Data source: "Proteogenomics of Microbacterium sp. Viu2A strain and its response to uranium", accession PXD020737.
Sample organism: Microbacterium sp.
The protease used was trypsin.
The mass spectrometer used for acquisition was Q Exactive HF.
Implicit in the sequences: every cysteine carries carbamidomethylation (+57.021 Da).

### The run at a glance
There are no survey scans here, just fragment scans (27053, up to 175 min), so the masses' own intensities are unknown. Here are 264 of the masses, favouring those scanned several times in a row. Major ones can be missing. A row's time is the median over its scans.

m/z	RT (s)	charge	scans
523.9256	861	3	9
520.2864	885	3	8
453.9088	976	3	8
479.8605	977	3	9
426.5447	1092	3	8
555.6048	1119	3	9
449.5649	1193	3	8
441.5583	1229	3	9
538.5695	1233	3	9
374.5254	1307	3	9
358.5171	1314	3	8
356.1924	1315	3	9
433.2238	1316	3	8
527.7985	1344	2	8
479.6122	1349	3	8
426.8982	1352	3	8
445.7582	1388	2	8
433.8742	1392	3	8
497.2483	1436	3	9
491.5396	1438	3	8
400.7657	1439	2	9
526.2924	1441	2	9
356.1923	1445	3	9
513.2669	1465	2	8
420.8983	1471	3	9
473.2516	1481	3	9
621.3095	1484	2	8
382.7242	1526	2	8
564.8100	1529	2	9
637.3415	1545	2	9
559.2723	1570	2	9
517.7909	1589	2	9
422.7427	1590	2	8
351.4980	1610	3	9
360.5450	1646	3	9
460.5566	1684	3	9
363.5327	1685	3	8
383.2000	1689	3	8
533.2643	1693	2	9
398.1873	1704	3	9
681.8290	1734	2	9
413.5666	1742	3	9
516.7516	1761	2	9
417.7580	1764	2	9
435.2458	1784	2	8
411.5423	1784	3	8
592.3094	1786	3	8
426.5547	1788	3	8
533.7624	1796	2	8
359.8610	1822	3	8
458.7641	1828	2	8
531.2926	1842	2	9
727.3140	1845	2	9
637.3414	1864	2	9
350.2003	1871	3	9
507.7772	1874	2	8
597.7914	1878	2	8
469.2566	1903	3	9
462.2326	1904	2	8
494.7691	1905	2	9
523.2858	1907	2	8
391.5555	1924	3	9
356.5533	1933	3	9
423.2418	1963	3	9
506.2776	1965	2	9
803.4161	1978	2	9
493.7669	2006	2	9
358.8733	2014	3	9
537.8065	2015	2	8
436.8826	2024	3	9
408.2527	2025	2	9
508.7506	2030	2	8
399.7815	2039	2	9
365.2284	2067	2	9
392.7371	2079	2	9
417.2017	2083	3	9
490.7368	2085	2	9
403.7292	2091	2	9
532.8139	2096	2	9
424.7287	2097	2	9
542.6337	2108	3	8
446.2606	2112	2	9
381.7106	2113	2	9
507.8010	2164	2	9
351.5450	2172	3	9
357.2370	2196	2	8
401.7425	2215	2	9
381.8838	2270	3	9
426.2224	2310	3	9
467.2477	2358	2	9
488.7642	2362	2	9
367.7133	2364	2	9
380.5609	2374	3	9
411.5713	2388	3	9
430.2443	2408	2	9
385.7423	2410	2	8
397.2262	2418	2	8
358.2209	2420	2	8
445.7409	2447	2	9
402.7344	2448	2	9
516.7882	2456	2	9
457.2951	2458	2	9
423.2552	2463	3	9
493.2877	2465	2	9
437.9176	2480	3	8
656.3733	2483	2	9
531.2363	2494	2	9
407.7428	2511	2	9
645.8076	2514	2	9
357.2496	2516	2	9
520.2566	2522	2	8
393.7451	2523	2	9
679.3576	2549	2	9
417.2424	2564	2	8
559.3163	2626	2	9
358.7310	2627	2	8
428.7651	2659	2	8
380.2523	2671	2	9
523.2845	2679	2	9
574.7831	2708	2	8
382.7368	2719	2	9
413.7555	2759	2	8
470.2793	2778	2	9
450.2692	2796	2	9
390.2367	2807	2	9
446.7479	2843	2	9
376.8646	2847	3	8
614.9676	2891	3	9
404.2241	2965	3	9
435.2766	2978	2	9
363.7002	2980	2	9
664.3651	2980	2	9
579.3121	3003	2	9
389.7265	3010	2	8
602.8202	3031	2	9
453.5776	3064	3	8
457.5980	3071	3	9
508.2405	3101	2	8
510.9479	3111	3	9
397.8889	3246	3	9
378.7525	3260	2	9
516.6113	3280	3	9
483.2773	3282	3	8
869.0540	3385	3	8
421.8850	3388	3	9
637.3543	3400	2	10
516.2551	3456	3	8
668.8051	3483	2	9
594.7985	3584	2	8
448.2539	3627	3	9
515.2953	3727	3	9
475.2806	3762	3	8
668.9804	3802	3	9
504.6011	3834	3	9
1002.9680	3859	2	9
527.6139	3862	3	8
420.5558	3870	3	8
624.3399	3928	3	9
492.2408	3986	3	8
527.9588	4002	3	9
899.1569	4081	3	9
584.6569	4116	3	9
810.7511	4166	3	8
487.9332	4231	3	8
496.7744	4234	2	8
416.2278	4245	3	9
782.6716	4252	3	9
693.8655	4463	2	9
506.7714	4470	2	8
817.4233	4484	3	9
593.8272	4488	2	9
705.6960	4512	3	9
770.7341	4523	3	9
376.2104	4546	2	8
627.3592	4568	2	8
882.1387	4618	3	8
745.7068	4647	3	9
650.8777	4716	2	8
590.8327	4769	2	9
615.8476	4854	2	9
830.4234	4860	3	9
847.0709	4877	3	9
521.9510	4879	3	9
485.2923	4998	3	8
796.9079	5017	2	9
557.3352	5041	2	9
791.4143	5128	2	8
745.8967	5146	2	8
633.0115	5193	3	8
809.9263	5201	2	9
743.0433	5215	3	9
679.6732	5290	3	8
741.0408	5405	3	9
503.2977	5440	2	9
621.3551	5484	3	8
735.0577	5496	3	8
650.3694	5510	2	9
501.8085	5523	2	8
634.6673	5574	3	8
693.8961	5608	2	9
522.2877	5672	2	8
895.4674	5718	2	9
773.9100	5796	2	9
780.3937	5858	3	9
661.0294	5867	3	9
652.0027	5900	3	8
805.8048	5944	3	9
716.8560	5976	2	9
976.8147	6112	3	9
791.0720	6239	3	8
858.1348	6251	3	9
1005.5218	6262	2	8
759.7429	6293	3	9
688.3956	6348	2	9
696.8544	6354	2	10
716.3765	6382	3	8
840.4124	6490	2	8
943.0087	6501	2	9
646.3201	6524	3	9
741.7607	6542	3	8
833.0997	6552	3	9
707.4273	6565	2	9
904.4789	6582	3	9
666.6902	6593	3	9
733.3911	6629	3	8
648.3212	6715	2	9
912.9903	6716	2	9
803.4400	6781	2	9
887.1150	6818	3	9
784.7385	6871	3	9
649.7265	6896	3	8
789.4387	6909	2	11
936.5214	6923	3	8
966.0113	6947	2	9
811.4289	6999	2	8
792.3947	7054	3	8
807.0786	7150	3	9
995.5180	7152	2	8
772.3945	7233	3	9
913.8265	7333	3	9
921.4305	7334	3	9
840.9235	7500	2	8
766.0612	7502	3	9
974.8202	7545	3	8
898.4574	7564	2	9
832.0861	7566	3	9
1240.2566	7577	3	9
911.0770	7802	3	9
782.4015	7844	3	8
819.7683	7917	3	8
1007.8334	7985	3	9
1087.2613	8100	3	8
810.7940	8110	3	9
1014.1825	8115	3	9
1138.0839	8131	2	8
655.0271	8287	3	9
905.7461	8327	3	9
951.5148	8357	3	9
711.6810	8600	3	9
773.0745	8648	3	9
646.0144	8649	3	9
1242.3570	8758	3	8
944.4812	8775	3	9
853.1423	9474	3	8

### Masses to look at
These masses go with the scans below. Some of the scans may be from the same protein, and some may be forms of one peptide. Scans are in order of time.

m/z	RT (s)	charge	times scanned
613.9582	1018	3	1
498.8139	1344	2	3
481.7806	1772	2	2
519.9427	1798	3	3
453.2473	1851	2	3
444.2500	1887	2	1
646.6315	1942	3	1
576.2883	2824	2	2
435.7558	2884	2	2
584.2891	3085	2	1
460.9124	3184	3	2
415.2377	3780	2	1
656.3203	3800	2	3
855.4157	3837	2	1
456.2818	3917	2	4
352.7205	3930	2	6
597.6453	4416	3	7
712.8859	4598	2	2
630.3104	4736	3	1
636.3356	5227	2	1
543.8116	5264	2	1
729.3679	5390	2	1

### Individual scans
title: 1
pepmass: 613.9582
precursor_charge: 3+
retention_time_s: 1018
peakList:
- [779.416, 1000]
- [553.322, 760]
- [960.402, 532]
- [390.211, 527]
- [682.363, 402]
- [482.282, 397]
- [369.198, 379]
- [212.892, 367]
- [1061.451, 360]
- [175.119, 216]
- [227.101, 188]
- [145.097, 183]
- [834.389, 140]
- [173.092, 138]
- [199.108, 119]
Potential peptides: {"ATEQGRSDDTPEAIGHR": "very strong"}
Source protein: Adenylate kinase (adk, A0A4Y4B4T9, Microbacterium maritypicum)
Assignments: 145.097 a2, 173.092 b2, 175.119 y1, 199.108 internal TP, 227.101 internal PE, 369.198 y3, 390.211 y7 2+, 482.282 y4, 553.322 y5, 682.363 y6, 779.416 y7, 834.389 y15 2+, 960.402 b9, 1061.451 b10

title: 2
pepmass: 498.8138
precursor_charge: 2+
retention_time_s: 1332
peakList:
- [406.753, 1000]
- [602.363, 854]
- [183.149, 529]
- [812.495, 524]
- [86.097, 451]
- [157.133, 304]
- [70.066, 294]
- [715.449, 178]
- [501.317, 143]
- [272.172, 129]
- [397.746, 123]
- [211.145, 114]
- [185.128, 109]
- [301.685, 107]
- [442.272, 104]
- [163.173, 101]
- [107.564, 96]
Potential peptides: {"IAPLTTKPR": "very strong"}
Source protein: Pyruvate kinase (pyk, A0AAD4A091, Microbacterium maritypicum)
Assignments: 70.066 imm. P, 86.097 imm. L/I, 157.133 a2, 183.149 internal PL-CO, 185.128 b2, 211.145 internal PL, 272.172 y2, 301.685 y5 2+, 397.746 y7-H2O 2+, 406.753 y7 2+, 442.272 y8 2+, 501.317 y4, 602.363 y5, 715.449 y6, 812.495 y7

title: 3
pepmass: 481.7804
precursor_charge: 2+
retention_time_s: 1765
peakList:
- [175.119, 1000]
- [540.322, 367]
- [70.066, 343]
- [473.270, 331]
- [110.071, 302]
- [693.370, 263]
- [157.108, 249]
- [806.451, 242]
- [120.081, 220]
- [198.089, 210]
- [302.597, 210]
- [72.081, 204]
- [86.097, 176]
Potential peptides: {"RLAAAGFTR": "very strong"}
Source protein: M18 family aminopeptidase (PWF71_14280, A0AAJ5VA27, Microbacterium maritypicum)
Assignments: 86.097 imm. L/I, 120.081 imm. F, 157.108 y1-H2O, 175.119 y1, 473.270 precursor-NH3 2+, 540.322 b6, 693.370 y7, 806.451 y8

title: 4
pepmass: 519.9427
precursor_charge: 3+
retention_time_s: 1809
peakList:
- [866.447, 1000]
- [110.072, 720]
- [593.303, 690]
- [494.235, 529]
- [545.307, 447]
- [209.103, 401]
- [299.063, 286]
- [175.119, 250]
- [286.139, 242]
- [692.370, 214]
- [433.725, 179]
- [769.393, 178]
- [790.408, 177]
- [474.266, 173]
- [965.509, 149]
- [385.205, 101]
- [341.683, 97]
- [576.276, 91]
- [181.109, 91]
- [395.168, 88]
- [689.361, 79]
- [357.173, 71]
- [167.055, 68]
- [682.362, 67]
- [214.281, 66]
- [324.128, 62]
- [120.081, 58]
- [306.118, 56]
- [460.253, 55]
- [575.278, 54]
Potential peptides: {"HADAVVVPSHAVAER": "very strong"}
Source protein: Glycosyl transferase (MLI01_17110, A0A4Y4B5A6, Microbacterium maritypicum)
Assignments: 110.072 imm. H, 175.119 y1, 181.109 a2, 209.103 b2, 286.139 internal DAV, 306.118 b3-H2O, 324.128 b3, 341.683 y6 2+, 357.173 internal ADAV, 385.205 y7 2+, 395.168 b4, 433.725 y8 2+, 474.266 y4, 494.235 b5, 545.307 y5, 593.303 b6, 682.362 y6, 692.370 b7, 769.393 y7, 866.447 y8, 965.509 y9

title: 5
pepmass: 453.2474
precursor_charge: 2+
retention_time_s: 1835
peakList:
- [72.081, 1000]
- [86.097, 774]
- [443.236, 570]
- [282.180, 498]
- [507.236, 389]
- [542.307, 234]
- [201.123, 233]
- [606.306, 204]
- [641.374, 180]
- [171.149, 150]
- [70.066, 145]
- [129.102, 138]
Potential peptides: {"LSVVGAGM[+15.9949]R": "strong"}
Source protein: Aspartate kinase (NMQ05_13965, A0ACD4B3Z8, Microbacterium maritypicum)
Assignments: 72.081 imm. V, 86.097 imm. L/I, 201.123 b2, 282.180 b3-H2O, 443.236 y5-CH4SO, 507.236 y5, 542.307 y6-CH4SO, 606.306 y6, 641.374 y7-CH4SO

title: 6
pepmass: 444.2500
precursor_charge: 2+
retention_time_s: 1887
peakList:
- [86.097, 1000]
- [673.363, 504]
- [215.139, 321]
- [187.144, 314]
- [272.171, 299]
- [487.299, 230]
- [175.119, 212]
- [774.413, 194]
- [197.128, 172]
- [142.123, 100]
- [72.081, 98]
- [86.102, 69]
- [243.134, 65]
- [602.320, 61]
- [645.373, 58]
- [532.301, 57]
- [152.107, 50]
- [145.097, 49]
Potential peptides: {"LTADLQAR": "very strong"}
Source protein: DEAD/DEAH box helicase (NMQ05_13525, A0ACD4B3P9, Microbacterium maritypicum)
Assignments: 86.097 imm. L/I, 175.119 y1, 187.144 a2, 197.128 b2-H2O, 215.139 b2, 487.299 y4, 673.363 y6, 774.413 y7

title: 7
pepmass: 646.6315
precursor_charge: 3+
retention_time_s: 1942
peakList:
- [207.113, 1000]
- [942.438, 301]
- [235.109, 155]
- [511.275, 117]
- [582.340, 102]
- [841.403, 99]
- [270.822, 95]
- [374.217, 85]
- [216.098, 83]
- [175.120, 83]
Potential peptides: {"SFTGSQAGM[+15.9949]ITDSQHGAAR": "strong"}
Source protein: Aspartate kinase (NMQ05_13965, A0ACD4B3Z8, Microbacterium maritypicum)
Assignments: 175.120 y1, 207.113 a2, 216.098 internal SQ, 235.109 b2, 374.217 y4, 511.275 y5, 841.403 y8, 942.438 y9

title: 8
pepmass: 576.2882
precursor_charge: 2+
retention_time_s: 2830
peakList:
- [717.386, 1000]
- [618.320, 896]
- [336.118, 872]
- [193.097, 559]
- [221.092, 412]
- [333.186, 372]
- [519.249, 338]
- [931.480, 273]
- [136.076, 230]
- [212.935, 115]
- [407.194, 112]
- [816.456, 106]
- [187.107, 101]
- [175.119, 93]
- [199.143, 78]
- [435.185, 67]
Potential peptides: {"GYDVVVADSAR": "very strong"}
Source protein: M18 family aminopeptidase (PWF71_14280, A0AAJ5VA27, Microbacterium maritypicum)
Assignments: 136.076 imm. Y, 175.119 y1, 193.097 a2, 199.143 internal VV, 221.092 b2, 333.186 y3, 336.118 b3, 407.194 a4, 435.185 b4, 519.249 y5, 618.320 y6, 717.386 y7, 816.456 y8, 931.480 y9

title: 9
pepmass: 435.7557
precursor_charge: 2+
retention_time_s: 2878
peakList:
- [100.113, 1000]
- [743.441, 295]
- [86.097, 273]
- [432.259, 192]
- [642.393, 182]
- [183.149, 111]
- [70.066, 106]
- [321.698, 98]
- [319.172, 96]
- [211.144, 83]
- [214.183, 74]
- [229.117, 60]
Potential peptides: {"IDPLISGR": "strong"}
Source protein: Alcohol dehydrogenase catalytic domain-containing protein (F6W70_09440, A0AAD3X5D6, Microbacterium maritypicum)
Assignments: 70.066 imm. P, 86.097 imm. L/I, 229.117 b2, 319.172 y3, 321.698 y6 2+, 432.259 y4, 642.393 y6

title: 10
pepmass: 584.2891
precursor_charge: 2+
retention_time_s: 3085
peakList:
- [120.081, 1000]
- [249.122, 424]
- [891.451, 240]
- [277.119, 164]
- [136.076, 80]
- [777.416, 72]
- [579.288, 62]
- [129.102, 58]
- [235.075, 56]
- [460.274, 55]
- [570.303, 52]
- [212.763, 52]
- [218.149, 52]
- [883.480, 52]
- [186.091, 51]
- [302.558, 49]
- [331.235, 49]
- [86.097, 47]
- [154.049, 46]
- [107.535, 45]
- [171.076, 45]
Potential peptides: {"FENGPYELAK": "very strong"}
Source protein: Pyruvate kinase (pyk, A0AAD4A091, Microbacterium maritypicum)
Assignments: 86.097 imm. L/I, 120.081 imm. F, 129.102 y1-H2O, 136.076 imm. Y, 218.149 y2, 249.122 a2, 277.119 b2, 331.235 y3, 460.274 y4, 777.416 y7, 891.451 y8

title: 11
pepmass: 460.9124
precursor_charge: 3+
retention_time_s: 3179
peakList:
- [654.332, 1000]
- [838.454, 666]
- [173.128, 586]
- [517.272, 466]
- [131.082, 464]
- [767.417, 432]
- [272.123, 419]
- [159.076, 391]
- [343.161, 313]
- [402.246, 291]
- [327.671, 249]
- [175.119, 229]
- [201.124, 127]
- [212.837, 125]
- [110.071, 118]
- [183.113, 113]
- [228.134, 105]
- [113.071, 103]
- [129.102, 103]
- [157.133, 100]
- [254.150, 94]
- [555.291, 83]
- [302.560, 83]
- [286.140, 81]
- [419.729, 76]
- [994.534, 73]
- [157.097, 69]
Potential peptides: {"ASLDGVAIHDINR": "very strong"}
Source protein: D-inositol 3-phosphate glycosyltransferase (F6W70_00955, A0AAD3X2S0, Microbacterium maritypicum)
Assignments: 110.071 imm. H, 129.102 internal GV-CO, 131.082 a2, 157.097 internal GV, 159.076 b2, 173.128 internal SL-CO, 175.119 y1, 183.113 internal SL-H2O, 201.124 internal SL, 228.134 internal IN, 254.150 b3-H2O, 272.123 internal DGV, 286.140 internal LDG, 327.671 y5 2+, 343.161 internal DIN, 402.246 y3, 419.729 y7 2+, 517.272 y4, 555.291 y10 2+, 654.332 y5, 767.417 y6, 838.454 y7, 994.534 y9

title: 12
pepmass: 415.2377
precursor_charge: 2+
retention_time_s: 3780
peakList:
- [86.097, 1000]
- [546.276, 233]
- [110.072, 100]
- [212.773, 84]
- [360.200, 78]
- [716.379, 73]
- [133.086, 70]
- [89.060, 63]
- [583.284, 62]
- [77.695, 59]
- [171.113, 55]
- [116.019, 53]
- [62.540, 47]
Potential peptides: {"LGLWNAR": "very strong"}
Source protein: DEAD/DEAH box helicase (NMQ05_13525, A0ACD4B3P9, Microbacterium maritypicum)
Assignments: 86.097 imm. L/I, 171.113 b2, 360.200 y3, 546.276 y4, 716.379 y6

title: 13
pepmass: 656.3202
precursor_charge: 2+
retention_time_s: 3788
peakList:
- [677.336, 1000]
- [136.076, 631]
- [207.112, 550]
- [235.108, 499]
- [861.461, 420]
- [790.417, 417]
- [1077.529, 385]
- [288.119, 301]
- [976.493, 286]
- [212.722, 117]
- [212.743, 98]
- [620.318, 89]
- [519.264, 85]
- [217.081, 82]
Potential peptides: {"YATDAIGTASWR": "very strong"}
Source protein: M18 family aminopeptidase (PWF71_14280, A0AAJ5VA27, Microbacterium maritypicum)
Assignments: 136.076 imm. Y, 207.112 a2, 217.081 internal TD, 235.108 b2, 288.119 internal ATD, 519.264 y4, 620.318 y5, 677.336 y6, 790.417 y7, 861.461 y8, 976.493 y9, 1077.529 y10

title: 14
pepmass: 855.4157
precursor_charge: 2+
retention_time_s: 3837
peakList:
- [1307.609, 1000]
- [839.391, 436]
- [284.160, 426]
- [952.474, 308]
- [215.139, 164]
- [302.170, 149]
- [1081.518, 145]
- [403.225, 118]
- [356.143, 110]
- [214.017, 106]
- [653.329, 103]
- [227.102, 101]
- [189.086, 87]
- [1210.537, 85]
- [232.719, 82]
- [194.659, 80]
Potential peptides: {"TSLTPEEIGEYSGQAK": "very strong"}
Source protein: DEAD/DEAH box helicase (NMQ05_13525, A0ACD4B3P9, Microbacterium maritypicum)
Assignments: 189.086 b2, 215.139 internal LT, 227.102 internal PE, 284.160 b3-H2O, 302.170 b3, 356.143 internal PEE, 403.225 b4, 653.329 y6, 839.391 y8, 952.474 y9, 1081.518 y10, 1210.537 y11, 1307.609 b12

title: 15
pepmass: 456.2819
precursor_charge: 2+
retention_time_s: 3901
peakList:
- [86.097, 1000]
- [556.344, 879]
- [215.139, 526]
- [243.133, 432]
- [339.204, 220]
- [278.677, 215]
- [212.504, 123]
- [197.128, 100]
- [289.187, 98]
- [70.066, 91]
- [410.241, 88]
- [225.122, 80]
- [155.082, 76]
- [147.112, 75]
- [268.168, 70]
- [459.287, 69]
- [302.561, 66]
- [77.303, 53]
Potential peptides: {"ELIPGLAAK": "very strong"}
Source protein: SDR family NAD(P)-dependent oxidoreductase (F6W70_08195, A0AAD4A0A2, Microbacterium maritypicum)
Assignments: 70.066 imm. P, 86.097 imm. L/I, 147.112 y1, 155.082 internal PG, 215.139 a2, 225.122 b2-H2O, 243.133 b2, 278.677 y6 2+, 289.187 y3, 339.204 internal PGLA, 410.241 internal PGLAA, 459.287 y5, 556.344 y6

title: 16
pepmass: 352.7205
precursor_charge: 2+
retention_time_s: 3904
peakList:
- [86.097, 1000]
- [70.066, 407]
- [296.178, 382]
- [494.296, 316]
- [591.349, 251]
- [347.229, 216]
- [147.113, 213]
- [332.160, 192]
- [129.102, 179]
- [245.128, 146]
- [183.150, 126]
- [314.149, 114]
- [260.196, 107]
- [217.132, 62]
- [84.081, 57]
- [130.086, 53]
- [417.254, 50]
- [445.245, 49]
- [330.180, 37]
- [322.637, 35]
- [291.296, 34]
Potential peptides: no peptide assigned

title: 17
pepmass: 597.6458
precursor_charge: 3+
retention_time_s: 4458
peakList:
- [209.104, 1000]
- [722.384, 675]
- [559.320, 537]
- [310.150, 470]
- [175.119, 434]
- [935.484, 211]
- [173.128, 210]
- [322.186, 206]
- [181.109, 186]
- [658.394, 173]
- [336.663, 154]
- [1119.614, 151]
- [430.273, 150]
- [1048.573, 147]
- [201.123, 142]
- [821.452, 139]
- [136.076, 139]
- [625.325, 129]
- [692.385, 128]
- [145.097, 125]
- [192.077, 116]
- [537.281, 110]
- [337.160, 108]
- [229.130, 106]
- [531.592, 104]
Potential peptides: {"TAHPGAHALNYVEAIAR": "very strong"}
Source protein: Glycerol-3-phosphate dehydrogenase/oxidase (F6W70_07620, A0AAD3X6D5, Microbacterium maritypicum)
Assignments: 136.076 imm. Y, 145.097 a2, 175.119 y1, 181.109 internal AH-CO, 209.104 internal AH, 229.130 y2-NH3, 310.150 b3, 322.186 internal HAL, 336.663 b7 2+, 337.160 internal GAHA, 430.273 y4, 559.320 y5, 658.394 y6, 821.452 y7, 935.484 y8, 1048.573 y9, 1119.614 y10

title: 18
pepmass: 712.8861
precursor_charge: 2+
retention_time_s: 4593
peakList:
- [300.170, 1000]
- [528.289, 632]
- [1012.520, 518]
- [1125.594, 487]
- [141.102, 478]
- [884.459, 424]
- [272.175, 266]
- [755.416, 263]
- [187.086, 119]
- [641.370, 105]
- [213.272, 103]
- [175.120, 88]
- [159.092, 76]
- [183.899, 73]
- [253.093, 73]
Potential peptides: {"IWIQENLPGAGAR": "very strong"}
Source protein: Glycerol-3-phosphate dehydrogenase/oxidase (F6W70_07620, A0AAD3X6D5, Microbacterium maritypicum)
Assignments: 159.092 imm. W, 175.120 y1, 272.175 a2, 300.170 b2, 528.289 y6, 641.370 y7, 755.416 y8, 884.459 y9, 1012.520 y10, 1125.594 y11

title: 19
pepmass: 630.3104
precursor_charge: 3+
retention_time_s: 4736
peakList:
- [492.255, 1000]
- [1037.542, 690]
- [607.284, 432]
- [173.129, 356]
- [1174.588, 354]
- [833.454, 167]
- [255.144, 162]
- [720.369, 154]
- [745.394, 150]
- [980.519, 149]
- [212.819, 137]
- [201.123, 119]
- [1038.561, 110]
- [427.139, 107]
Potential peptides: {"LSQEDAAHGFLLDGYPR": "very strong"}
Source protein: Adenylate kinase (adk, A0A4Y4B4T9, Microbacterium maritypicum)
Assignments: 173.129 a2, 201.123 b2, 255.144 y2-NH3, 492.255 y4, 607.284 y5, 720.369 y6, 833.454 y7, 980.519 y8, 1037.542 y9, 1174.588 y10

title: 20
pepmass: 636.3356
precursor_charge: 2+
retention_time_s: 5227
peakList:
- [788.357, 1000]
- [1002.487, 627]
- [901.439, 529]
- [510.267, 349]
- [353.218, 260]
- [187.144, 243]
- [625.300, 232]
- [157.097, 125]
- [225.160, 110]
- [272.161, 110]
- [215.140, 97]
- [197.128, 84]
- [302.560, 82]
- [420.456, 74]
Potential peptides: {"VGLTIYDTFSR": "very strong"}
Source protein: Glycerol-3-phosphate dehydrogenase/oxidase (F6W70_07620, A0AAD3X6D5, Microbacterium maritypicum)
Assignments: 157.097 b2, 187.144 internal LT-CO, 197.128 internal LT-H2O, 215.140 internal LT, 272.161 internal GLT, 353.218 b4-H2O, 510.267 y4, 625.300 y5, 788.357 y6, 901.439 y7, 1002.487 y8

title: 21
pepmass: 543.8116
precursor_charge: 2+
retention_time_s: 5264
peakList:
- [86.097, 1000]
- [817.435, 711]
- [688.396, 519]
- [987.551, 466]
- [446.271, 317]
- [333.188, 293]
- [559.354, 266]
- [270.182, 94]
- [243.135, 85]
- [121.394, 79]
Potential peptides: {"VGIEELLGTR": "very strong"}
Source protein: GTPase Era (era, A0AAD4A0A9, Microbacterium maritypicum)
Assignments: 86.097 imm. L/I, 243.135 internal IE, 270.182 b3, 333.188 y3, 446.271 y4, 559.354 y5, 688.396 y6, 817.435 y7, 987.551 y9

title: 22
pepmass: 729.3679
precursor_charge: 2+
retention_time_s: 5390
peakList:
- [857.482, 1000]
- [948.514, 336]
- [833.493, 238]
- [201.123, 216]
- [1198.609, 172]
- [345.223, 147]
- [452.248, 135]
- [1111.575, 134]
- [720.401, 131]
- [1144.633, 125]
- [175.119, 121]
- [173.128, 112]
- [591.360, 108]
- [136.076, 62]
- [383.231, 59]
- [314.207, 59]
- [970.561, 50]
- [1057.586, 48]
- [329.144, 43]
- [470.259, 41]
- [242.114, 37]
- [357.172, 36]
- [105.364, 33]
Potential peptides: {"GTTSYDLEFVGIR": "very strong"}
Source protein: 6-phosphofructokinase (NMQ05_10515, A0ACD4B289, Microbacterium maritypicum)
Assignments: 136.076 imm. Y, 175.119 y1, 242.114 b3-H2O, 329.144 b4-H2O, 345.223 y3, 591.360 y5, 720.401 y6, 833.493 y7, 948.514 y8, 1111.575 y9, 1198.609 y10
Probably co-isolated: SLLSSIPGAAVTSVR, 2+, precursor 729.42. Ions: 201.123 b2, 314.207 b3, 857.482 y9, 970.561 y10, 1144.633 y12

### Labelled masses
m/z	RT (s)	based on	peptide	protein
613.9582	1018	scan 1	ATEQGRSDDTPEAIGHR	adk
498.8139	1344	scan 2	IAPLTTKPR	pyk
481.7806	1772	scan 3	RLAAAGFTR	M18 family aminopeptidase (A0AAJ5VA27)
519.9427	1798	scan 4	HADAVVVPSHAVAER	Glycosyl transferase (A0A4Y4B5A6)
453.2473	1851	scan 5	LSVVGAGM[+15.9949]R	Aspartate kinase (A0ACD4B3Z8)
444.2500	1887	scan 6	LTADLQAR	DEAD/DEAH box helicase (A0ACD4B3P9)
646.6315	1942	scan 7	SFTGSQAGM[+15.9949]ITDSQHGAAR	Aspartate kinase (A0ACD4B3Z8)
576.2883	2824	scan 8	GYDVVVADSAR	M18 family aminopeptidase (A0AAJ5VA27)
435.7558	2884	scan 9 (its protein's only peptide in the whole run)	IDPLISGR	Alcohol dehydrogenase catalytic domain-containing protein (A0AAD3X5D6) (rests on one peptide)
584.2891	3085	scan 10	FENGPYELAK	pyk
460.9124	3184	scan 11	ASLDGVAIHDINR	D-inositol 3-phosphate glycosyltransferase (A0AAD3X2S0)
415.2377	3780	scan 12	LGLWNAR	DEAD/DEAH box helicase (A0ACD4B3P9)
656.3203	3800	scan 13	YATDAIGTASWR	M18 family aminopeptidase (A0AAJ5VA27)
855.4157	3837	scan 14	TSLTPEEIGEYSGQAK	DEAD/DEAH box helicase (A0ACD4B3P9)
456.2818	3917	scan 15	ELIPGLAAK	SDR family NAD(P)-dependent oxidoreductase (A0AAD4A0A2)
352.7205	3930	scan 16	unknown	-
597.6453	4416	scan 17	TAHPGAHALNYVEAIAR	Glycerol-3-phosphate dehydrogenase/oxidase (A0AAD3X6D5)
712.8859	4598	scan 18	IWIQENLPGAGAR	Glycerol-3-phosphate dehydrogenase/oxidase (A0AAD3X6D5)
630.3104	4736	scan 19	LSQEDAAHGFLLDGYPR	adk
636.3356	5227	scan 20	VGLTIYDTFSR	Glycerol-3-phosphate dehydrogenase/oxidase (A0AAD3X6D5)
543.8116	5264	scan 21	VGIEELLGTR	era
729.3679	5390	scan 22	GTTSYDLEFVGIR	6-phosphofructokinase (A0ACD4B289)

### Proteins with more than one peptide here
- Scans 1 and 19: 2 peptides of Adenylate kinase (adk, A0A4Y4B4T9, Microbacterium maritypicum). These scans cover residues 76-92 and 132-148 of its 201 residues.
- Scans 2 and 10: 2 peptides of Pyruvate kinase (pyk, A0AAD4A091, Microbacterium maritypicum). These scans cover residues 77-86 and 340-348 of its 482 residues.
- Scans 3, 8 and 13: 3 peptides of M18 family aminopeptidase (PWF71_14280, A0AAJ5VA27, Microbacterium maritypicum). These scans cover residues 34-42, 204-214 and 344-355 of its 427 residues.
- Scans 5 and 7: 2 peptides of Aspartate kinase (NMQ05_13965, A0ACD4B3Z8, Microbacterium maritypicum). These scans cover residues 94-112 and 352-360 of its 426 residues.
- Scans 6, 12 and 14: 3 peptides of DEAD/DEAH box helicase (NMQ05_13525, A0ACD4B3P9, Microbacterium maritypicum). These scans cover residues 51-57, 245-260 and 310-317 of its 546 residues.
- Scans 17, 18 and 20: 3 peptides of Glycerol-3-phosphate dehydrogenase/oxidase (F6W70_07620, A0AAD3X6D5, Microbacterium maritypicum). These scans cover residues 142-152, 206-222 and 444-456 of its 569 residues.